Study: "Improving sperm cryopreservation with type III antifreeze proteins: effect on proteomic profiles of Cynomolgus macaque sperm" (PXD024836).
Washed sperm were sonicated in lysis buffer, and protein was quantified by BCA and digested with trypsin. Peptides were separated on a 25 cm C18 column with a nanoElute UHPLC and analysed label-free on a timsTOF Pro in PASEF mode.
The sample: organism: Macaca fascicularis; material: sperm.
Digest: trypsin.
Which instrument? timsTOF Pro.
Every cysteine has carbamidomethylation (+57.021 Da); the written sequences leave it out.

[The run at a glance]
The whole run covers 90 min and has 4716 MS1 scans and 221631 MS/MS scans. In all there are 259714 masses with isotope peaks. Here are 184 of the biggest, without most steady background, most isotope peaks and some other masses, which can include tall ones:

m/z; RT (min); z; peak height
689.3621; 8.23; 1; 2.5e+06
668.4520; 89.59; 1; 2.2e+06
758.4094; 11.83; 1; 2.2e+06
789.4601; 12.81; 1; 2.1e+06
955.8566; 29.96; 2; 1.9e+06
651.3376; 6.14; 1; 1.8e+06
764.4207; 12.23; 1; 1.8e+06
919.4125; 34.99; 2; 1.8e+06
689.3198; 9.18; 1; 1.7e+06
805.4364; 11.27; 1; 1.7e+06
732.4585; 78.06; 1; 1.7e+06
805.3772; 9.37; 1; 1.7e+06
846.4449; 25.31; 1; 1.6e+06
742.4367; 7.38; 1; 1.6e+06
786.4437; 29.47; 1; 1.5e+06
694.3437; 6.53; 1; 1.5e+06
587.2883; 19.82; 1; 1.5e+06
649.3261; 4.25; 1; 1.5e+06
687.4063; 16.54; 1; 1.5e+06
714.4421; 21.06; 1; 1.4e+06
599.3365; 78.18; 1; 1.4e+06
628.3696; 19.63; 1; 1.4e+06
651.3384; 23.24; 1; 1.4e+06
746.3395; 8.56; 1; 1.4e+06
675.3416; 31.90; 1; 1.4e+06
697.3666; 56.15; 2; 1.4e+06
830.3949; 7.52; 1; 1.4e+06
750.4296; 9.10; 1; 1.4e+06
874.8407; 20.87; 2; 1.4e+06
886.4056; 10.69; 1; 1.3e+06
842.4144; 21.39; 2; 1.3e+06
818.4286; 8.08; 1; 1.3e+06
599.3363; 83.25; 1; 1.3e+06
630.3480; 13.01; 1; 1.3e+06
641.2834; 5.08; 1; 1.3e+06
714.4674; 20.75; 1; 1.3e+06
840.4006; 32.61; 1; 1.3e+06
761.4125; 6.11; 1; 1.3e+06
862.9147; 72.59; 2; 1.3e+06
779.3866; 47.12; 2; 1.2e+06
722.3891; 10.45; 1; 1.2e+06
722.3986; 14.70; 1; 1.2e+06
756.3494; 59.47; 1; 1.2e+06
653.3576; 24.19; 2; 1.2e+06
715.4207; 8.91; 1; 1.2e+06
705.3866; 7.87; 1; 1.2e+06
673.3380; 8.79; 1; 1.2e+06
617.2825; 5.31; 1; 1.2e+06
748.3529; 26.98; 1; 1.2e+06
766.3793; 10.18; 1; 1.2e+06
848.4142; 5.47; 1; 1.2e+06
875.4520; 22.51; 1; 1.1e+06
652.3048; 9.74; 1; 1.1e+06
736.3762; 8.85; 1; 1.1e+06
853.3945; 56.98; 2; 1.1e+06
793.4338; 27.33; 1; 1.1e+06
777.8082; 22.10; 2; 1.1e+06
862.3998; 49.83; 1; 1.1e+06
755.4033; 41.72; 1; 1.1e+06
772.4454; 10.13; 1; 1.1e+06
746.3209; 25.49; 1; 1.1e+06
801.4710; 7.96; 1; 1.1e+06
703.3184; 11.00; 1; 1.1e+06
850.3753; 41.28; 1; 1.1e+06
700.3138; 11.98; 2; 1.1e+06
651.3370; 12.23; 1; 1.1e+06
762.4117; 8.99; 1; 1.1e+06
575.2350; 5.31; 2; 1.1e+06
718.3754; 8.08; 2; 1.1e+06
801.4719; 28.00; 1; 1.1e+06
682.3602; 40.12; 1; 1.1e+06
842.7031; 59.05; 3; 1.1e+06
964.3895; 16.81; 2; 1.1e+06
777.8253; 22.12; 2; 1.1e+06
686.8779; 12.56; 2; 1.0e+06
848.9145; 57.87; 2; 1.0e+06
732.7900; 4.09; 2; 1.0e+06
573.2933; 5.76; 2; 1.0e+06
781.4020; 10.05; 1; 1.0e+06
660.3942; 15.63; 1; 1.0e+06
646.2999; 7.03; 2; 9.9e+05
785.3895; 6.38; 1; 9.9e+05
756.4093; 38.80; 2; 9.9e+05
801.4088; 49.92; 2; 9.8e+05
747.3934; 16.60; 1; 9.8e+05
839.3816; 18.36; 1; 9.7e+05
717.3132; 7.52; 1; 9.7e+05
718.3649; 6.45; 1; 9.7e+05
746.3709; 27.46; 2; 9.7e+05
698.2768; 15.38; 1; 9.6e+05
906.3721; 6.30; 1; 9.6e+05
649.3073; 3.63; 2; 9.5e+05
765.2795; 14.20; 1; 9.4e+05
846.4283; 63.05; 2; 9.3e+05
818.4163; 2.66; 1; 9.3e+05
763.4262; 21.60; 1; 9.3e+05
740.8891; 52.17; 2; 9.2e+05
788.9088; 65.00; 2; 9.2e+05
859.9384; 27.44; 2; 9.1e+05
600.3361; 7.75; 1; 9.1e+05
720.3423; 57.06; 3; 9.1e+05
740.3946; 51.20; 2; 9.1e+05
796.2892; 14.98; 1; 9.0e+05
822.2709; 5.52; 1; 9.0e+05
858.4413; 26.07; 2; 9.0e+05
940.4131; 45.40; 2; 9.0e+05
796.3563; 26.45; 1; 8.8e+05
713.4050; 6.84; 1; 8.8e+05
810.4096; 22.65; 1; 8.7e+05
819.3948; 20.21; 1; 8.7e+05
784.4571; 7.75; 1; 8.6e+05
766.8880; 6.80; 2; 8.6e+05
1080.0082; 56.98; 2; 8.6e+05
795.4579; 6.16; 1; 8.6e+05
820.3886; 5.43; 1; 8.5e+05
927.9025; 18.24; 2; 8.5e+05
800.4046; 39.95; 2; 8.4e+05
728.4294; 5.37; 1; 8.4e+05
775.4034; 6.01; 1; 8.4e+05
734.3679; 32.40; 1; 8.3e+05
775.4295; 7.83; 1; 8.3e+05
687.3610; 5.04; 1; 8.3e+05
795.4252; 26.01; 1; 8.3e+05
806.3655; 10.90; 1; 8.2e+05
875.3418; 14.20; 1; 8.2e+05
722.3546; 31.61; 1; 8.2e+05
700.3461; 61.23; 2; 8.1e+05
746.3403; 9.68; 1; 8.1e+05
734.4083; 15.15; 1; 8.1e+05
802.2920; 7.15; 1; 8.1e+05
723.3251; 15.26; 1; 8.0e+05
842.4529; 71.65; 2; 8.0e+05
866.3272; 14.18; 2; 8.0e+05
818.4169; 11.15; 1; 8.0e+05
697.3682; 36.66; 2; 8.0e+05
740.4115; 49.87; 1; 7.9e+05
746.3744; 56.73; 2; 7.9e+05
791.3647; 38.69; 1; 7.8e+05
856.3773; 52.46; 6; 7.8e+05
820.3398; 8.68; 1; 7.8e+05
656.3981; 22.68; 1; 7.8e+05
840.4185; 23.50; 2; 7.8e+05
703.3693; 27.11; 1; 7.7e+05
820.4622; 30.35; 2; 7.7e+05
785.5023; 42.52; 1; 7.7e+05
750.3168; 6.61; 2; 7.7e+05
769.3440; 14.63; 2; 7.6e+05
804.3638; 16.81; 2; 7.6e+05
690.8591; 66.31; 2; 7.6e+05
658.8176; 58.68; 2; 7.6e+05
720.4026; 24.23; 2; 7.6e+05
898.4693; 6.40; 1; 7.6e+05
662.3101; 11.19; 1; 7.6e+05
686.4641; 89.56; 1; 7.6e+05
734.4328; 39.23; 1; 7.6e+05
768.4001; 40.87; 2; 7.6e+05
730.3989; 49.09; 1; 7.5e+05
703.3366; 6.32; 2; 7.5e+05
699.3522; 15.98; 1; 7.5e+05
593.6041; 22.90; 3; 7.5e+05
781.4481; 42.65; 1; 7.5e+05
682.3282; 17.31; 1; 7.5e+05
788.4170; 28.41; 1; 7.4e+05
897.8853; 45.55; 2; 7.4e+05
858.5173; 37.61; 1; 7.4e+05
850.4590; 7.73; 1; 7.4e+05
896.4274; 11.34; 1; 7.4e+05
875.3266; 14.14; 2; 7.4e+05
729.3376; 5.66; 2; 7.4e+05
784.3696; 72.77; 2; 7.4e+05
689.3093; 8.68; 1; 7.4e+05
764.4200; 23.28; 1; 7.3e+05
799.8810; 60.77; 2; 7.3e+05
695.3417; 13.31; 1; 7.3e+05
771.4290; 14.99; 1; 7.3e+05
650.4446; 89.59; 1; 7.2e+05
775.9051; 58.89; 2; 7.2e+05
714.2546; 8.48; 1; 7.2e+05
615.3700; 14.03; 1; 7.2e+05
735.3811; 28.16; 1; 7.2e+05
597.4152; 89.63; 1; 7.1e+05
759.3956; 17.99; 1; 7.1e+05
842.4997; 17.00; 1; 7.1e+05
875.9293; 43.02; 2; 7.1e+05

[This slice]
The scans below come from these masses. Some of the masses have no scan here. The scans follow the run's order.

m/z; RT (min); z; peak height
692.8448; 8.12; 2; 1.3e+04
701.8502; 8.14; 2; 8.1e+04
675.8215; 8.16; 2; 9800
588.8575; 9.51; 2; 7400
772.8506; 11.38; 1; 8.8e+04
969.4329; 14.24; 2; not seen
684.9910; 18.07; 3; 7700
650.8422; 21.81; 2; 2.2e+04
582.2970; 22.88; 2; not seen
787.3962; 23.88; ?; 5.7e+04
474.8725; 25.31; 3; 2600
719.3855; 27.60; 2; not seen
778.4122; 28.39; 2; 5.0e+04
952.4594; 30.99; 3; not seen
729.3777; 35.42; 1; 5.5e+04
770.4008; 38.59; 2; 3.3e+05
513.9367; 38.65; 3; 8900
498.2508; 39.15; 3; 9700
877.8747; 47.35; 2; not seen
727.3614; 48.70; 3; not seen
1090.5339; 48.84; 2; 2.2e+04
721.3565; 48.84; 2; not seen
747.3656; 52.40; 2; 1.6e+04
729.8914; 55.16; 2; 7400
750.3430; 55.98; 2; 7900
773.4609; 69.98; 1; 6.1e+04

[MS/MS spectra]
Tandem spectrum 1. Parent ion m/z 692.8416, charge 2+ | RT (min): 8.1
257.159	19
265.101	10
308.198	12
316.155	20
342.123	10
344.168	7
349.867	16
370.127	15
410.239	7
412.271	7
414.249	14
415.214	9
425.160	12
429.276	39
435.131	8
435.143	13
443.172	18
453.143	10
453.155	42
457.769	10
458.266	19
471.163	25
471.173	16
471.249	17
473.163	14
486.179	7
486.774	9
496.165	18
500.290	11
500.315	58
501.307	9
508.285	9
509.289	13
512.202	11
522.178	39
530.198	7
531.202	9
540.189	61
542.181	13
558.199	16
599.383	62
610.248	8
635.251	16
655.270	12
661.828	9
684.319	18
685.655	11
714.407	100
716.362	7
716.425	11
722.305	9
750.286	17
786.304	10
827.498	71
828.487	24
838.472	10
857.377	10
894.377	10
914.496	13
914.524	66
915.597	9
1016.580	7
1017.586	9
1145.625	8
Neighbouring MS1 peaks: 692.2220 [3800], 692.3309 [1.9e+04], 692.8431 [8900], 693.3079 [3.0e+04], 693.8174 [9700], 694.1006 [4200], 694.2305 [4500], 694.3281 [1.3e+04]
Assignments:
* 429.276 = y4+
* 500.315 = y5+ +A
* 599.383 = y6+ +V
* 714.407 = y7+ +D
* 827.498 = y8+ +I
* 414.249 = y8++
* 914.524 = y9+ +S
* 457.769 = y9++
* 508.285 = y10++ +T
* 370.127 = b3+ +EEE[Dehydrated]
* 471.173 = b4+ +T
* 558.199 = b5+ +S
* 786.304 = b7+ +ID
* 453.155 = b4-H2O+
* 540.189 = b5-H2O+
* 342.123 = a3+
* 443.172 = a4+
* 684.319 = parent-NH3++
* 257.159 = internal-AGK
* 415.214 = internal-SIDV
Rank 1: EEE[Dehydrated]TSIDVAGKPK - 30%; else E[Dehydrated]EETSIDVAGKPK - 30%; else EE[Dehydrated]ETSIDVAGKPK - 30%; else something else - 10%

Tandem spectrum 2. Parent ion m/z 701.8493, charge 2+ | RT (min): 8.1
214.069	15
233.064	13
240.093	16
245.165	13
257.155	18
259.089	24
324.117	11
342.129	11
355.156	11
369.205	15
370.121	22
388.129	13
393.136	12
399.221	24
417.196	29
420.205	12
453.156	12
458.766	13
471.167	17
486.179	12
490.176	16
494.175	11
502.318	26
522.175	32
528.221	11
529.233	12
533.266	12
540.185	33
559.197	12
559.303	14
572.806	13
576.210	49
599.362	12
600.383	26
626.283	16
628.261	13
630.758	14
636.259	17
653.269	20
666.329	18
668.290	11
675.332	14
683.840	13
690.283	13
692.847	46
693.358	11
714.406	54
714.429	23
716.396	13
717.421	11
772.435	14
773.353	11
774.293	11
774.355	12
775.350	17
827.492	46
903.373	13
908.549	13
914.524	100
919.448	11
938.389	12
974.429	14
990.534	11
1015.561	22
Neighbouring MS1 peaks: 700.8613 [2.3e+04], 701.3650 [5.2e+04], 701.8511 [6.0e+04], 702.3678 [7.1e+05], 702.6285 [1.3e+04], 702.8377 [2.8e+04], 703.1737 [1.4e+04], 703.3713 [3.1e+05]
Assignments:
* 714.406 = y7+
* 827.492 = y8+ +I
* 914.524 = y9+ +S
* 1015.561 = y10+ +T
* 572.806 = y11++ +E
* 259.089 = b2+ +EE
* 388.129 = b3+ +E
* 576.210 = b5+ +TS
* 903.373 = b8+ +IDV
* 974.429 = b9+ +A
* 370.121 = b3-H2O+
* 471.167 = b4-H2O+
* 692.847 = parent-H2O++
* 257.155 = internal-AGK
* 399.221 = internal-IDVA
* 417.196 = internal-TSID
Rank 1: EEETSIDVAGKPK - 99%

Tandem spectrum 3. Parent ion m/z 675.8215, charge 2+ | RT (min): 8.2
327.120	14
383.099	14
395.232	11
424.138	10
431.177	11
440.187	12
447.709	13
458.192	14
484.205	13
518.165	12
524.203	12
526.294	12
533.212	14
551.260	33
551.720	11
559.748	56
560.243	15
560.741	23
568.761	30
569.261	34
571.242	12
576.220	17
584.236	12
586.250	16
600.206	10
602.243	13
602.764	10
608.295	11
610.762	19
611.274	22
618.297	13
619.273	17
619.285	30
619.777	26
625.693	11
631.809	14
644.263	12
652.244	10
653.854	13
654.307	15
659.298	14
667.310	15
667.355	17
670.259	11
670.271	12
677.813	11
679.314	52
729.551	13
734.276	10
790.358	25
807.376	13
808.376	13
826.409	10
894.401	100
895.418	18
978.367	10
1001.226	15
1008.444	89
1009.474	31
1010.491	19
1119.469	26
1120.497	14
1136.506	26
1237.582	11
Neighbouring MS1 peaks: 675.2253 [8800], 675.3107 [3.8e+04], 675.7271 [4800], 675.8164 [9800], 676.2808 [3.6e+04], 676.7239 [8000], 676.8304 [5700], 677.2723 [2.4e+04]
Assignments:
* 551.260 = y4+
* 679.314 = y5+ +Q
* 807.376 = y6+ +Q
* 894.401 = y7+ +S
* 447.709 = y7++
* 1008.444 = y8+ +N
* 1136.506 = y9+ +Q
* 568.761 = y9++
* 1237.582 = y10+ +T
* 619.285 = y10++
* 790.358 = y6-NH3+
* 1119.469 = y9-NH3+
* 559.748 = y9-H2O++
* 560.243 = y9-NH3++
* 610.762 = y10-NH3++
* 654.307 = b6-H2O+
* 667.310 = parent-NH3++
* 458.192 = internal-QNSQ
* 533.212 = internal-QCML
* 569.261 = y9++ iso1
* 808.376 = y6+ iso1
Rank 1: ITQNSQQCMLK - 99%

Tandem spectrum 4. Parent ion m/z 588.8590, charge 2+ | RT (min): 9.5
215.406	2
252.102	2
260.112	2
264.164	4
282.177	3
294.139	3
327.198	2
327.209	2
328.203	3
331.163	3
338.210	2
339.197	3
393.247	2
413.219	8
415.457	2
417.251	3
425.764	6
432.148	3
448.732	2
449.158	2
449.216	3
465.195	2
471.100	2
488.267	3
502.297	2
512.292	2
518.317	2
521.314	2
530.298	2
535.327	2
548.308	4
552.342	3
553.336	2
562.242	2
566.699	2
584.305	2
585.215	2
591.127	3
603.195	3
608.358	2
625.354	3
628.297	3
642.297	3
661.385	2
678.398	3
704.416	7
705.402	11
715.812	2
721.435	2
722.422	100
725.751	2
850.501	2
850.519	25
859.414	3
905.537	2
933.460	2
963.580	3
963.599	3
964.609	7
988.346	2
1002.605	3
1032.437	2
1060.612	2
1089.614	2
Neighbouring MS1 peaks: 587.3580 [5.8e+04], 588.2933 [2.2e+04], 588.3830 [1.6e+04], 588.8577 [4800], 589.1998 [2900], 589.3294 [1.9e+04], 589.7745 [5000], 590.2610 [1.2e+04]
Assignments:
* 413.219 = y3+ +THR
* 512.292 = y4+ +V
* 722.422 = y6+ +PL
* 850.519 = y7+ +K
* 425.764 = y7++
* 963.599 = y8+ +I
* 327.198 = b3+ +VNI
* 552.342 = b5+ +KP
* 1002.605 = b9+
* 608.358 = y5-NH3+
* 704.416 = y6-H2O+
* 705.402 = y6-NH3+
* 417.251 = y7-NH3++
* 1060.612 = y9-NH3+
* 535.327 = b5-NH3+
Rank 1: VNIKPLVTHR - 99%

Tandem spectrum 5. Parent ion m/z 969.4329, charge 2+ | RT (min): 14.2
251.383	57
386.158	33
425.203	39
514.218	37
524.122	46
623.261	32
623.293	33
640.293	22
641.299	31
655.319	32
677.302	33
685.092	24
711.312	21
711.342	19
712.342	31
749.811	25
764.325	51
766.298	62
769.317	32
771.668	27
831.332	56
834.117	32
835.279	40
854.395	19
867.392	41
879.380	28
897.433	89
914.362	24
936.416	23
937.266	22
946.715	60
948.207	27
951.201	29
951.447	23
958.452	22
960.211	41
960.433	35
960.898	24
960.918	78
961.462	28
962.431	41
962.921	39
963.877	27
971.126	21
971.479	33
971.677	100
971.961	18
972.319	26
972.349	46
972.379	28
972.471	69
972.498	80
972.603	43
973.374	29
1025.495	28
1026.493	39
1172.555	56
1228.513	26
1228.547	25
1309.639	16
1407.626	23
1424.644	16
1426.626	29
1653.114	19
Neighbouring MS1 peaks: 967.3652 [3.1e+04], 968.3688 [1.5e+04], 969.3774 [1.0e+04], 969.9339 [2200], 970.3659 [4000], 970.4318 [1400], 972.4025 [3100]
Assignments:
* 425.203 = y3+ +SYR
* 640.293 = y5+ +SQ
* 711.342 = y6+ +A
* 897.433 = y8+ +SV
* 1025.495 = y9+ +Q
* 1172.555 = y10+ +F
* 1309.639 = y11+ +H
* 655.319 = y11++
* 1424.644 = y12+ +D
* 386.158 = b4+
* 514.218 = b5+ +Q
* 766.298 = b7+ +DH
* 623.261 = y5-NH3+
* 1407.626 = y12-NH3+
* 867.392 = y15-H2O++
* 960.433 = parent-H2O++
* 960.918 = parent-NH3++
Rank 1: GEQAQDHFQSVASQSYR - 90%

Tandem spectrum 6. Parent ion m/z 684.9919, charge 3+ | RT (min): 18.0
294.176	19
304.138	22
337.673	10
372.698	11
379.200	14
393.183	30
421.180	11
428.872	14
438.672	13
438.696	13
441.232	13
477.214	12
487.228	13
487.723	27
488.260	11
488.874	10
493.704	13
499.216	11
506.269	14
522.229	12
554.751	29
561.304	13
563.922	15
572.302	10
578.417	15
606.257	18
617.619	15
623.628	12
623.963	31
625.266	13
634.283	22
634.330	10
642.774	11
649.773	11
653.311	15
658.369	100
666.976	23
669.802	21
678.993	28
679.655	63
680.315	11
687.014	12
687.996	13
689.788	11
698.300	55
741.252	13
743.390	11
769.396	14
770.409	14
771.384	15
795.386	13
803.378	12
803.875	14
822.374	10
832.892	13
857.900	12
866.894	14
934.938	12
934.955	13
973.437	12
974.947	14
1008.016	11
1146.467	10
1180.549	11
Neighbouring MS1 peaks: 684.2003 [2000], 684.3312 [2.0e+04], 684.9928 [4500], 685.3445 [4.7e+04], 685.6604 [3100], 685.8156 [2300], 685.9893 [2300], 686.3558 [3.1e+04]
Assignments:
* 658.369 = y6+
* 934.955 = y16++
* 393.183 = b4+
* 634.330 = b6+ +QL
* 771.384 = b7+ +H
* 973.437 = b9+ +SD
* 487.228 = b9++
* 634.283 = b11++ +YM
* 698.300 = b12++ +Q
* 803.378 = b14++ +PL
* 769.396 = y7-NH3+
* 822.374 = y14-NH3++
* 857.900 = y15-NH3++
* 304.138 = b3-H2O+
* 625.266 = b11-H2O++
* 689.788 = b12-NH3++
* 743.390 = a7+
* 678.993 = parent-H2O+++
* 441.232 = internal-PLTE
* 803.875 = b14++ iso1
Rank 1: PSHAQLHSDYMQPLTEAK - 90%

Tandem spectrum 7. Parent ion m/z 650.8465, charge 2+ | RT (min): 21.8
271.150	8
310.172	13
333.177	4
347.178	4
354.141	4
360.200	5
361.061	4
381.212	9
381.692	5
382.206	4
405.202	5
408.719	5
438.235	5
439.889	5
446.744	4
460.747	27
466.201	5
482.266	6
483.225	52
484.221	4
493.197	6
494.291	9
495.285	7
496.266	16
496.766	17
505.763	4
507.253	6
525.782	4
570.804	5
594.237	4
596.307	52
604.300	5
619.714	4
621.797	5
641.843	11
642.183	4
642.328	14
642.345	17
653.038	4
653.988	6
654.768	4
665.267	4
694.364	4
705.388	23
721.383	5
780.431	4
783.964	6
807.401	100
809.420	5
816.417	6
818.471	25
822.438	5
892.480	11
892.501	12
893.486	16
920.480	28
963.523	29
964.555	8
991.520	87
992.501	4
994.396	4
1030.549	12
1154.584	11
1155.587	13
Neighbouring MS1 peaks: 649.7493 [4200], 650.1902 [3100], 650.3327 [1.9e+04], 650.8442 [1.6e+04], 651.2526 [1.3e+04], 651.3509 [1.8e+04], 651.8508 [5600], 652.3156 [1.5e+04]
Assignments:
* 310.172 = y2+ +YK
* 381.212 = y3+ +A
* 494.291 = y4+ +L
* 705.388 = y6+ +PN
* 818.471 = y7+ +L
* 1030.549 = y9+ +PD
* 271.150 = b2+ +NR
* 483.225 = b4+ +PD
* 596.307 = b5+ +L
* 347.178 = b6++ +P
* 807.401 = b7+ +N
* 920.480 = b8+ +L
* 460.747 = b8++
* 991.520 = b9+ +A
* 496.266 = b9++
* 1154.584 = b10+ +Y
* 466.201 = b4-NH3+
* 963.523 = a9+
* 641.843 = parent-H2O++
* 642.345 = parent-NH3++
* 482.266 = internal-RPDL
* 496.766 = b9++ iso1
* 1155.587 = b10+ iso1
Rank 1: NRPDLPNLAYK - 99%

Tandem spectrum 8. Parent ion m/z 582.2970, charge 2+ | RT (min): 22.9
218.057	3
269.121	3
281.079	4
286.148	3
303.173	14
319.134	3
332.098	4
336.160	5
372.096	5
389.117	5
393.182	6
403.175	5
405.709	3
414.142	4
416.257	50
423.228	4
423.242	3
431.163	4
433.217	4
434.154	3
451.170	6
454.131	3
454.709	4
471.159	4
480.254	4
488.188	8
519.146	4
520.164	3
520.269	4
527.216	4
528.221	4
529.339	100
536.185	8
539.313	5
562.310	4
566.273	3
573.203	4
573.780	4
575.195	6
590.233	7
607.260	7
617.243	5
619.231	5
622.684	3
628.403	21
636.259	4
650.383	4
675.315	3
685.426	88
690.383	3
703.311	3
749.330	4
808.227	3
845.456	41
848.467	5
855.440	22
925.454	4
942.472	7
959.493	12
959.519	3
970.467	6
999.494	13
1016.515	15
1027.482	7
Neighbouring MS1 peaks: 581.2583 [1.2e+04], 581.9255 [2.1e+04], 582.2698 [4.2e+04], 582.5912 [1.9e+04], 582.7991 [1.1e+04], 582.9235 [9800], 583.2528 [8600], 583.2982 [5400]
Assignments:
* 303.173 = y2+ +QR
* 416.257 = y3+ +L
* 529.339 = y4+ +I
* 628.403 = y5+ +V
* 685.426 = y6+ +G
* 845.456 = y7+ +C
* 423.228 = y7++
* 959.493 = y8+ +N
* 480.254 = y8++
* 1016.515 = y9+ +G
* 319.134 = b3+ +FGN
* 536.185 = b5+ +CG
* 286.148 = y2-NH3+
* 942.472 = y8-NH3+
* 999.494 = y9-NH3+
* 617.243 = b6-H2O+
* 573.780 = parent-NH3++
* 218.057 = internal-CG
* 332.098 = internal-GNC
* 389.117 = internal-GNCG
* 431.163 = internal-NCGV
Rank 1: FGNCGVILQR - 99%

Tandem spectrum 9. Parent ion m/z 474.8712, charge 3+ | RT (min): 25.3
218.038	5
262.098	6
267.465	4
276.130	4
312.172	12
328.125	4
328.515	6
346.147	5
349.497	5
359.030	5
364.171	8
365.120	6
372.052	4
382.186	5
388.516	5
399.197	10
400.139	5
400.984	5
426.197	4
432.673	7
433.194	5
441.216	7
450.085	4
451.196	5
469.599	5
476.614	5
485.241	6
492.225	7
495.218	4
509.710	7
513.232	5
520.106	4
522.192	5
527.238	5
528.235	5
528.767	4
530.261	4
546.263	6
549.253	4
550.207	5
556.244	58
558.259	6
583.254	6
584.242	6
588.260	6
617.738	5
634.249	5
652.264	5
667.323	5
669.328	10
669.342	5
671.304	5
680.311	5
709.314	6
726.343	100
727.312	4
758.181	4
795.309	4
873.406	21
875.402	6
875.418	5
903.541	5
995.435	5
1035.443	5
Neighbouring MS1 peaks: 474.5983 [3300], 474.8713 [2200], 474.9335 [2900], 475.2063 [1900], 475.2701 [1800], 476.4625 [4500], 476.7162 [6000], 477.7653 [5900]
Assignments:
* 312.172 = y2+ +HR
* 441.216 = y3+ +E
* 556.244 = y4+ +D
* 669.328 = y5+ +L
* 726.343 = y6+ +G
* 873.406 = y7+ +F
* 550.207 = b5+
* 709.314 = y6-NH3+
* 276.130 = internal-FQ
* 495.218 = internal-LDEH
Rank 1: GGFQCFGLDEHR - 99%

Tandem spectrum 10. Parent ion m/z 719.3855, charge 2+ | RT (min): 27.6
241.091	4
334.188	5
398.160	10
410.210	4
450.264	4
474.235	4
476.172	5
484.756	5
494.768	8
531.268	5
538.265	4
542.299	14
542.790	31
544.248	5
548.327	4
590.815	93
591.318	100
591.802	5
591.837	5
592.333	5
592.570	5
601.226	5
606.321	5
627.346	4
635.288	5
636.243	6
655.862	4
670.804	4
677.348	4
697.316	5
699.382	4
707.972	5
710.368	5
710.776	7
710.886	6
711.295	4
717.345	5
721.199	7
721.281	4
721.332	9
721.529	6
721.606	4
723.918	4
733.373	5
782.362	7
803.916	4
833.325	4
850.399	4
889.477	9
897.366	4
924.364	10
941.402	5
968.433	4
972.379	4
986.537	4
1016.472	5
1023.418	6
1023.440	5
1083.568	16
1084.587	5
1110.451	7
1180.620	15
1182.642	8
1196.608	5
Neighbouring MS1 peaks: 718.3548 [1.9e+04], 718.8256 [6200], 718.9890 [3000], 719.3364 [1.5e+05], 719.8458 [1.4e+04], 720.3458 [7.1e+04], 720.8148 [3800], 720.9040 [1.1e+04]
Assignments:
* 889.477 = y8+
* 986.537 = y9+ +P
* 1083.568 = y10+ +P
* 542.299 = y10++
* 1180.620 = y11+ +P
* 590.815 = y11++
* 606.321 = b6+
* 484.756 = y9-H2O++
* 717.345 = b7-H2O+
* 710.368 = parent-H2O++
* 710.886 = parent-NH3++
* 591.318 = y11++ iso1
Rank 1: EKPPPGEGVTLWK - 75%; else something else - 25%

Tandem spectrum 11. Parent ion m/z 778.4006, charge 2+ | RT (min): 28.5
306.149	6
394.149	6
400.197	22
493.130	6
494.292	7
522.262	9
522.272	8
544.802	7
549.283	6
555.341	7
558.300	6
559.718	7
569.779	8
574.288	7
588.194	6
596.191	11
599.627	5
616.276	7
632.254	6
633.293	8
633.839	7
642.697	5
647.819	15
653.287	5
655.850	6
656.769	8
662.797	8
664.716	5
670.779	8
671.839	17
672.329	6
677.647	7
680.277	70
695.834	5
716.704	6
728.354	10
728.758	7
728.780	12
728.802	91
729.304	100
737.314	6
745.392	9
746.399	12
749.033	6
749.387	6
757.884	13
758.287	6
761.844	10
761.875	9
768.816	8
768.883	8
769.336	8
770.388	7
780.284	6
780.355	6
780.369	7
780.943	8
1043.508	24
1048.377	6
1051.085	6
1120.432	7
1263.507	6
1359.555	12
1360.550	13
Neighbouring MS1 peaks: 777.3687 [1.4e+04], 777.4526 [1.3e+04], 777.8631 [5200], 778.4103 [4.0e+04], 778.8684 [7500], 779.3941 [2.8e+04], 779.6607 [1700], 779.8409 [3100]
Assignments:
* 574.288 = y4+
* 1043.508 = y8+
* 522.262 = y8++
* 671.839 = y10++ +WI
* 400.197 = b3+ +NVW
* 746.399 = parent-CH4SO++
Rank 1: NVWIPM[Oxidation]KPYYTK - 90%

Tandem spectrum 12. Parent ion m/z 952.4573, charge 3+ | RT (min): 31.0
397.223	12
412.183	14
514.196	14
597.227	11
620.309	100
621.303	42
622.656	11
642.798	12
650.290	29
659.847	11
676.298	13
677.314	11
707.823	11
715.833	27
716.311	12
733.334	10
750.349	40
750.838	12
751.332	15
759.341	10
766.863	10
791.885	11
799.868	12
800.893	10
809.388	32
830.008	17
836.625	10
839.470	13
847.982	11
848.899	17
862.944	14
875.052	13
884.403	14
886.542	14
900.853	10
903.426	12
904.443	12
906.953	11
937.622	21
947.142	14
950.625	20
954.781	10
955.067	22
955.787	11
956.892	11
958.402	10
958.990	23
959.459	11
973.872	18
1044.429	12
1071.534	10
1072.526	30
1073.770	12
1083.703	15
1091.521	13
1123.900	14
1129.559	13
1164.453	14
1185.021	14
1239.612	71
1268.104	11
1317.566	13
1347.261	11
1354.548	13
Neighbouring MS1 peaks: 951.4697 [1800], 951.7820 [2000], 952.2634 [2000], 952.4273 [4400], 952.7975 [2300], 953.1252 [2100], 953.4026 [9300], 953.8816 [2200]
Assignments:
* 676.298 = y6+
* 903.426 = y8+ +VQ
* 1071.534 = y10+ +PA
* 1239.612 = y12+ +PA
* 620.309 = y12++
* 1317.566 = b14+
* 715.833 = b15++ +L
* 759.341 = b16++ +S
* 1268.104 = b26++
* 412.183 = b4-NH3+
* 650.290 = b14-H2O++
* 750.349 = b16-H2O++
* 750.838 = b16-NH3++
* 799.868 = b17-H2O++
* 848.899 = b18-NH3++
* 884.403 = b19-NH3++
Rank 1: QKGDTPASSTAGDTLSVPAPAVQPEESSK - 60%; else something else - 40%

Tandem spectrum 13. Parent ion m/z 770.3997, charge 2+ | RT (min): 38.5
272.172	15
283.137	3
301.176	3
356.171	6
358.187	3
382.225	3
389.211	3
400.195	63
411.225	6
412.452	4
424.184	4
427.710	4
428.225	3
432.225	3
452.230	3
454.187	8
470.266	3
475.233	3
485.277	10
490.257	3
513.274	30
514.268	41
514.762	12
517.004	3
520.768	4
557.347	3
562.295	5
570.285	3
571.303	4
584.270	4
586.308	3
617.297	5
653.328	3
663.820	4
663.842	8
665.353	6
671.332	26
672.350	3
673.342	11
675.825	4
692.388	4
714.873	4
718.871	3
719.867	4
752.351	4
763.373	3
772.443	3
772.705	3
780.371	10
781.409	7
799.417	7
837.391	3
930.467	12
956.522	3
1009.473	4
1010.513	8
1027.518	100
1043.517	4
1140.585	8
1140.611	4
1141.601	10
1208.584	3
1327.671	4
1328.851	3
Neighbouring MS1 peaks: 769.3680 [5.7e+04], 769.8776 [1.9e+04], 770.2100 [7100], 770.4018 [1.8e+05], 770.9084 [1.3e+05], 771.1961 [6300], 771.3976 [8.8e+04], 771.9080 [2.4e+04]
Against scan 11, the neutral mass is about 16.00 Da lighter. The peaks in common include that scan's b3+. Moved by the same mass, divided by the ion's charge: scan 11's y8+ to 1027.518, y8++ to 514.268, y10++ to 663.842.
Assignments:
* 411.225 = y3+ +YTK
* 671.332 = y5+ +PY
* 799.417 = y6+ +K
* 930.467 = y7+ +M
* 1027.518 = y8+ +P
* 514.268 = y8++
* 1140.611 = y9+ +I
* 663.842 = y10++ +W
* 400.195 = b3+ +NVW
* 513.274 = b4+ +I
* 653.328 = y5-H2O+
* 781.409 = y6-H2O+
* 562.295 = y9-NH3++
* 424.184 = internal-PYY
* 780.371 = internal-PMKPYY
Rank 1: NVWIPMKPYYTK - 99%

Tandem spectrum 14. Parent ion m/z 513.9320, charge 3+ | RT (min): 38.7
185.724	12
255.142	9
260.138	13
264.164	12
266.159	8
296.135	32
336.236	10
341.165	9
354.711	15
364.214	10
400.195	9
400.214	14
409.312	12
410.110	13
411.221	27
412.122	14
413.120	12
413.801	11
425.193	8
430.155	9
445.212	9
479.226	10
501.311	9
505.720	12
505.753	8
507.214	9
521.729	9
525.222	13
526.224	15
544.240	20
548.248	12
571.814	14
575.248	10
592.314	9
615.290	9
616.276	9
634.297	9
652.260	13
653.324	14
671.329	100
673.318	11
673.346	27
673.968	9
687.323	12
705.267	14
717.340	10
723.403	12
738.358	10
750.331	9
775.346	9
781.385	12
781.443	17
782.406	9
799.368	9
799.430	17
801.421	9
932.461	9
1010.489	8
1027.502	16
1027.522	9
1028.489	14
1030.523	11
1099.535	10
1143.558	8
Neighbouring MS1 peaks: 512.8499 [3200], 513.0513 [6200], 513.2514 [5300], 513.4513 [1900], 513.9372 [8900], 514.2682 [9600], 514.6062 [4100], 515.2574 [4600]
Same neutral mass as scan 13, at another charge and at about the same time. The peaks in common include scan 13's b3+, y3+, y5+, y6+ and y8+.
Assignments:
* 411.221 = y3+ +YTK
* 671.329 = y5+ +PY
* 799.430 = y6+ +K
* 400.214 = y6++
* 1027.522 = y8+ +PM
* 400.195 = b3+ +NVW
* 653.324 = y5-H2O+
* 782.406 = y6-NH3+
* 1010.489 = y8-NH3+
* 505.753 = y8-NH3++
* 592.314 = b5-H2O+
Rank 1: NVWIPMKPYYTK - 90%

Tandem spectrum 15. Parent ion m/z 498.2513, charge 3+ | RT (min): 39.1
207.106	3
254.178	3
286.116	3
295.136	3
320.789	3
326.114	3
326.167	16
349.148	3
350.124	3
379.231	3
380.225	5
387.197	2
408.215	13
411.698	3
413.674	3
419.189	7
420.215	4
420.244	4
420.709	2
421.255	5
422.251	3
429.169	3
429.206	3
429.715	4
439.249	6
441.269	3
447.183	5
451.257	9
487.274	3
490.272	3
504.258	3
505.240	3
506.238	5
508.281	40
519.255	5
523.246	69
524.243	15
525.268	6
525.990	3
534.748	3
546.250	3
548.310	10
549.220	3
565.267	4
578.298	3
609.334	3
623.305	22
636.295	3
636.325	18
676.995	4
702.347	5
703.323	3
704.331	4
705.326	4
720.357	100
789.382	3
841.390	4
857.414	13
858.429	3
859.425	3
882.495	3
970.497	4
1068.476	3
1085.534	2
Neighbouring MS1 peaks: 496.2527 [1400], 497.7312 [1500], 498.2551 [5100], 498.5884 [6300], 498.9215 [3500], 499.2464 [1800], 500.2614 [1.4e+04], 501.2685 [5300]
Assignments:
* 421.255 = y3+ +FVR
* 508.281 = y4+ +S
* 623.305 = y5+ +D
* 720.357 = y6+ +P
* 857.414 = y7+ +H
* 970.497 = y8+ +I
* 295.136 = b3+ +QS[Dehydrated]P
* 408.215 = b4+ +L
* 523.246 = b5+ +D
* 636.325 = b6+ +I
* 387.197 = b7++ +H
* 490.272 = y4-H2O+
* 702.347 = y6-H2O+
* 534.748 = y9-NH3++
* 380.225 = a4+
* 326.167 = internal-PLD
* 439.249 = internal-PLDI
* 447.183 = internal-PDSF
* 546.250 = internal-PDSFV
Rank 1: QS[Dehydrated]PLDIHPDSFVR - 55%; else QSPLD[Dehydrated]IHPDSFVR - 30%; else something else - 15%

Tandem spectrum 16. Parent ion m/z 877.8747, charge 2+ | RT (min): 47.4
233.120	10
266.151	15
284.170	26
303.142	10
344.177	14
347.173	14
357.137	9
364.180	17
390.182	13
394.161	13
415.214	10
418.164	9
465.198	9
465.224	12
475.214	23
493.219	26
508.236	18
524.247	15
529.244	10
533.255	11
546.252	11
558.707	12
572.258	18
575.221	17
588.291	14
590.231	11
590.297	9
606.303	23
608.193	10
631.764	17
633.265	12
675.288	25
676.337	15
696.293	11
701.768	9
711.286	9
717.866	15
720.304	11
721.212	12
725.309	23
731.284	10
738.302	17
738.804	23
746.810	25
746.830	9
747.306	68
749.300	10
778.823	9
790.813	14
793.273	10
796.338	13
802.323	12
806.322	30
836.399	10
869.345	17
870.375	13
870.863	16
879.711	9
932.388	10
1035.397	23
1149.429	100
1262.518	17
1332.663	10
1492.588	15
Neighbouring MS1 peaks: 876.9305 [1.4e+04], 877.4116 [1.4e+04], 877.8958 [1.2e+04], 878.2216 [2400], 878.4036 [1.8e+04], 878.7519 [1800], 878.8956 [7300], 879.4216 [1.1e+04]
Assignments:
* 284.170 = y2+ +HK
* 415.214 = y3+ +M
* 546.252 = y4+ +M
* 675.288 = y5+ +E
* 806.322 = y6+ +M
* 1035.397 = y8+ +ND
* 1149.429 = y9+ +N
* 575.221 = y9++
* 1262.518 = y10+ +L
* 631.764 = y10++
* 696.293 = y11++ +E
* 1492.588 = y12+ +T
* 746.810 = y12++
* 796.338 = y13++ +V
* 364.180 = b3+ +YVT
* 493.219 = b4+ +E
* 606.303 = b5+ +L
* 738.302 = y12-NH3++
* 475.214 = b4-H2O+
* 588.291 = b5-H2O+
* 932.388 = b8-NH3+
* 869.345 = parent-NH3++
* 344.177 = internal-TEL
* 738.804 = y12-NH3++ iso1
Rank 1: YVTELNNDMEMMHK - 99%

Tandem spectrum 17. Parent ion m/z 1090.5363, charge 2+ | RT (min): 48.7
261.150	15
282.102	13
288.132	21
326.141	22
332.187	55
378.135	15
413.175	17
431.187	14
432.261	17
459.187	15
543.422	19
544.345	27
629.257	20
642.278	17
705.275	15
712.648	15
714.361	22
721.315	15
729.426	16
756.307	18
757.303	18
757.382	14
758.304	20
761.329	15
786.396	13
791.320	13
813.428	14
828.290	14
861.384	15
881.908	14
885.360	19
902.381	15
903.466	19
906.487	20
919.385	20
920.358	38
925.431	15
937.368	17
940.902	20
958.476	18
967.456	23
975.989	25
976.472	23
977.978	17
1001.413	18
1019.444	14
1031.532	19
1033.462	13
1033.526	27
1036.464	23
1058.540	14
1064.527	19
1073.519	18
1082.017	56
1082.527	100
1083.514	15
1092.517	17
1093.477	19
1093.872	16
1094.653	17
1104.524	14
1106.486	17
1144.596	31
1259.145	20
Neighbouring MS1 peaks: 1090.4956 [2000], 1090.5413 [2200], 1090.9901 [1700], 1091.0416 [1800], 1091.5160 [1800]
Assignments:
* 332.187 = y3+ +ANK
* 544.345 = y5+ +LV
* 903.466 = y8+ +TEE
* 1031.532 = y9+ +Q
* 975.989 = y18++
* 431.187 = b5+
* 1036.464 = b10+
* 326.141 = b4-H2O+
* 413.175 = b5-H2O+
* 642.278 = b7-H2O+
* 757.303 = b8-NH3+
* 919.385 = b9-H2O+
* 1019.444 = b10-NH3+
* 1082.017 = parent-NH3++
* 1082.527 = parent-NH3++ iso1
Rank 1: TQGGSQTNYVLQTEELVANK - 90%

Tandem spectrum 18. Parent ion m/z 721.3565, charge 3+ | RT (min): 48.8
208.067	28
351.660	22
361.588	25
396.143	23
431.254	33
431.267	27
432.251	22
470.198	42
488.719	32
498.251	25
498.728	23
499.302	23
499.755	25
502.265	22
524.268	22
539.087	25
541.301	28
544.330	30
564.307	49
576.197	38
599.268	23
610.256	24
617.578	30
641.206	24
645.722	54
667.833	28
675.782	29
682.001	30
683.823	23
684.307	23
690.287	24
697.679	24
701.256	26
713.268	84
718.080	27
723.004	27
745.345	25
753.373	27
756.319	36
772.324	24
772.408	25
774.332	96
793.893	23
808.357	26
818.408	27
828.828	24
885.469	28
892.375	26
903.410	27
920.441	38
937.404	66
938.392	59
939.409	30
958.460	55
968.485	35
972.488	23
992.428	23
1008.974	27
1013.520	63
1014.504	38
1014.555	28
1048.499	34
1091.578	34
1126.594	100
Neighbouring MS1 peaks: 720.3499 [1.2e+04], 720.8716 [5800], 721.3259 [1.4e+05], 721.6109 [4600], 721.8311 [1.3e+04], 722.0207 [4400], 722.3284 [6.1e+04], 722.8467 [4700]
Assignments:
* 431.267 = y4+
* 885.469 = y8+
* 1013.520 = y9+ +Q
* 1126.594 = y10+ +L
* 774.332 = b8+
* 937.404 = b9+ +Y
* 793.893 = y14-NH3++
* 958.460 = y18-NH3++
* 756.319 = b8-H2O+
Rank 1: TQGGSQTNYVLQT[Dehydrated]EELVANK - 15%; else TQGGSQTNYVLQTE[Dehydrated]ELVANK - 10%; else TQGGSQTNYVLQTEE[Dehydrated]LVANK - 5%; else something else - 70%

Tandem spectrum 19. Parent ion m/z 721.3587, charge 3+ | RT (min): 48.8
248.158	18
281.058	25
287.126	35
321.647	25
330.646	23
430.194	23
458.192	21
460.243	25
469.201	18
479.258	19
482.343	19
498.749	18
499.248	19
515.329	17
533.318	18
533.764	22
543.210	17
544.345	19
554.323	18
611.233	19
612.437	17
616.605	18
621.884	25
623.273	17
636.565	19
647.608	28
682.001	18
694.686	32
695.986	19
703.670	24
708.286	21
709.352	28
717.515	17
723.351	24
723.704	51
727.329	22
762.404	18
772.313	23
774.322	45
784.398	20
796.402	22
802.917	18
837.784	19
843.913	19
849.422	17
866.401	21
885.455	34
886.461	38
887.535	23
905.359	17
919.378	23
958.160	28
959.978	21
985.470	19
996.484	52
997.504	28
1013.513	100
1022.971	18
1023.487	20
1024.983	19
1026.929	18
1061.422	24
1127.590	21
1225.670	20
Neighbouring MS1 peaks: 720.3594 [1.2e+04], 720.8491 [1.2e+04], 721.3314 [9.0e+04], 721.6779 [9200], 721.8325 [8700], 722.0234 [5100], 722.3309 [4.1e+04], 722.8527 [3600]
Assignments: no ion series assigned
Rank 1: unassigned

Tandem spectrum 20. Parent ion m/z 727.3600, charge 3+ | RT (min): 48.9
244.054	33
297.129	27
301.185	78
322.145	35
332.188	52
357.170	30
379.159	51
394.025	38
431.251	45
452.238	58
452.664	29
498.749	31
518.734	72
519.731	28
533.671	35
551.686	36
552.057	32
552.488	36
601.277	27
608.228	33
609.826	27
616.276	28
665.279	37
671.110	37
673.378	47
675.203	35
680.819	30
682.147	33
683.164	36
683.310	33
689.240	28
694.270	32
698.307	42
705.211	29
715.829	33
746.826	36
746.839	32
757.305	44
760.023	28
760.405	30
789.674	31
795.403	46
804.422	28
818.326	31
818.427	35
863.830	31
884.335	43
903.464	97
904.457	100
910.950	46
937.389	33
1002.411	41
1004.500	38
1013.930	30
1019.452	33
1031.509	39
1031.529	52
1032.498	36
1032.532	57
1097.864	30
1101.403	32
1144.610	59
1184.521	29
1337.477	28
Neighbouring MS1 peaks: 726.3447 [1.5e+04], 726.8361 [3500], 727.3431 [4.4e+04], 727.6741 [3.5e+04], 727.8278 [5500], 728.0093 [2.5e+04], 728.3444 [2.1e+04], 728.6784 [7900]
The same neutral mass as scan 17, in a different charge state and at about the same time. The peaks in common include that scan's y3+, y8+ and y9+.
Assignments:
* 332.188 = y3+ +ANK
* 431.251 = y4+ +V
* 673.378 = y6+ +EL
* 903.464 = y8+ +TE
* 452.238 = y8++
* 1031.529 = y9+ +Q
* 1144.610 = y10+ +L
* 937.389 = b9+
* 757.305 = b8-NH3+
* 379.159 = internal-TNY
* 1032.532 = y9+ iso1
Rank 1: TQGGSQTNYVLQTEELVANK - 90%

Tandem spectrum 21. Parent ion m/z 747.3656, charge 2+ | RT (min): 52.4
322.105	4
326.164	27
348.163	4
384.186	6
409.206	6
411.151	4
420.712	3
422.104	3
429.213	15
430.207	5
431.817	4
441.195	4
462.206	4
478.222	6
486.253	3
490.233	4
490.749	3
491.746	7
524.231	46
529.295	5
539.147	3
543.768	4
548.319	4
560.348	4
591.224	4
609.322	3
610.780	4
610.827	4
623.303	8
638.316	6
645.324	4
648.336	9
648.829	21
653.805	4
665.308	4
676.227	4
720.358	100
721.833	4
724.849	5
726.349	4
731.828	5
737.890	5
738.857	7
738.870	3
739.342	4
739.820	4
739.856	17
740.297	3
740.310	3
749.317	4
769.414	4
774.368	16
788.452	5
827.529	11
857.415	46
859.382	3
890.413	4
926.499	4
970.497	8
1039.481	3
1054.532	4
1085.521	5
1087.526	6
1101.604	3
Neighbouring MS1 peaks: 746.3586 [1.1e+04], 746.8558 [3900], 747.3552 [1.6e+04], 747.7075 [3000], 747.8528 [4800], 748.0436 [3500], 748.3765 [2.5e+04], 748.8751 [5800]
Assignments:
* 623.303 = y5+
* 720.358 = y6+ +P
* 857.415 = y7+ +H
* 429.213 = y7++
* 970.497 = y8+ +I
* 1085.521 = y9+ +D
* 648.336 = y11++ +PL
* 409.206 = b4+
* 524.231 = b5+ +D
* 774.368 = b7+ +IH
* 610.780 = b11++
* 738.857 = parent-NH3++
* 326.164 = internal-PLD
Rank 1: [Gln->pyro-Glu]-QSPLDIHPDSFVR - 99%

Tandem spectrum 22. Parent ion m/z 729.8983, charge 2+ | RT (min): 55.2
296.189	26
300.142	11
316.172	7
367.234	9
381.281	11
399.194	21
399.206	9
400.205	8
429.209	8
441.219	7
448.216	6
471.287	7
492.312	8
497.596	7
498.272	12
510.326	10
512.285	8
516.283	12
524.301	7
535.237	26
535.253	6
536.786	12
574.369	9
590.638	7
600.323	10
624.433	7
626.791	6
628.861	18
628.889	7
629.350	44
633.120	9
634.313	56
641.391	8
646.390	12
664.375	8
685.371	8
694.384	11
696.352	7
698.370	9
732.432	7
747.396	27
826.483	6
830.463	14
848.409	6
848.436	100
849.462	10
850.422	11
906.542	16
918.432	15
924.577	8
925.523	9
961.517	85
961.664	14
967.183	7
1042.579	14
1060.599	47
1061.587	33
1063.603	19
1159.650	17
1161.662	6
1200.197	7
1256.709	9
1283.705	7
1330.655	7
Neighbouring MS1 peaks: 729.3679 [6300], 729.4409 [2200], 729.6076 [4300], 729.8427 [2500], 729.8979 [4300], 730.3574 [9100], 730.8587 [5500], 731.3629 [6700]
Assignments:
* 448.216 = y4+
* 535.253 = y5+ +S
* 634.313 = y6+ +V
* 747.396 = y7+ +L
* 848.436 = y8+ +T
* 961.517 = y9+ +I
* 1060.599 = y10+ +V
* 1159.650 = y11+ +V
* 1256.709 = y12+ +P
* 628.861 = y12++
* 664.375 = y13++ +A
* 300.142 = b3+ +MAP
* 399.206 = b4+ +V
* 498.272 = b5+ +V
* 1042.579 = y10-H2O+
* 694.384 = b7-H2O+
* 906.542 = b9-H2O+
* 367.234 = internal-APVV
* 510.326 = internal-PVVIT
Rank 1: MAPVVITLVSDGTR - 99%

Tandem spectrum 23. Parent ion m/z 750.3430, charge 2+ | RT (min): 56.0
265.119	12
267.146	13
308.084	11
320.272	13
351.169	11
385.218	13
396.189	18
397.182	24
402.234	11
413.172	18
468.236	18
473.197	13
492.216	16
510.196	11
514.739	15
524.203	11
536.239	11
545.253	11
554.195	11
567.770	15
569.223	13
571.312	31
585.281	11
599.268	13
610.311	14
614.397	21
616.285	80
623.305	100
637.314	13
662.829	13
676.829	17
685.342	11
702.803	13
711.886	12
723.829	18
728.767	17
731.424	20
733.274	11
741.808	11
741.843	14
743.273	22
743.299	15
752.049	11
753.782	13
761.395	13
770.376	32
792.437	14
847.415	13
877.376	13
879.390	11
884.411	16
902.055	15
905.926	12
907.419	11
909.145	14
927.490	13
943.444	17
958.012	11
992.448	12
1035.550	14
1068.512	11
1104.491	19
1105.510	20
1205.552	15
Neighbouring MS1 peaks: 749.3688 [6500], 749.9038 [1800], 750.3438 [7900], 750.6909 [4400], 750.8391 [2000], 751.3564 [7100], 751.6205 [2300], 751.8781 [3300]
Assignments:
* 413.172 = y3+ +EQH
* 623.305 = y5+ +PL
* 770.376 = y6+ +F
* 884.411 = y7+ +N
* 1104.491 = y9+ +YG
* 1205.552 = y10+ +T
* 676.829 = y11++ +F
* 396.189 = b3+ +FFT
* 616.285 = b5+ +YG
* 877.376 = b7+ +NF
* 267.146 = a2+
* 741.843 = parent-NH3++
Rank 1: FFTYGNFPLEQH - 99%

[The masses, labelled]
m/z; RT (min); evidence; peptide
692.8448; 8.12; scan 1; EEE[Dehydrated]TSIDVAGKPK (site uncertain)
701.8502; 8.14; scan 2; EEETSIDVAGKPK
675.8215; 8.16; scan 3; ITQNSQQCMLK
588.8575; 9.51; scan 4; VNIKPLVTHR
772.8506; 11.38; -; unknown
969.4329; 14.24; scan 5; GEQAQDHFQSVASQSYR
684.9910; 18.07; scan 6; PSHAQLHSDYMQPLTEAK
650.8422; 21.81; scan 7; NRPDLPNLAYK
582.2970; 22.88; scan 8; FGNCGVILQR
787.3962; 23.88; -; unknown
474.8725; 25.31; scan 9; GGFQCFGLDEHR
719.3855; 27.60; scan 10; EKPPPGEGVTLWK (uncertain)
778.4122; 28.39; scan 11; NVWIPM[Oxidation]KPYYTK
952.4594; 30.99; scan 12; QKGDTPASSTAGDTLSVPAPAVQPEESSK (uncertain)
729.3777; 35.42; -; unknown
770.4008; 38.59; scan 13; NVWIPMKPYYTK
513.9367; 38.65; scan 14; NVWIPMKPYYTK
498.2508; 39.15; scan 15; QS[Dehydrated]PLDIHPDSFVR (site uncertain)
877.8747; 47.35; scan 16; YVTELNNDMEMMHK
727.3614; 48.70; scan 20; TQGGSQTNYVLQTEELVANK
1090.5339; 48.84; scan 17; TQGGSQTNYVLQTEELVANK
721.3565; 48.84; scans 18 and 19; TQGGSQTNYVLQT[Dehydrated]EELVANK (only a guess)
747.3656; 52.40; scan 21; [Gln->pyro-Glu]-QSPLDIHPDSFVR
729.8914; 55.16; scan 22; MAPVVITLVSDGTR
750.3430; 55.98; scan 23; FFTYGNFPLEQH
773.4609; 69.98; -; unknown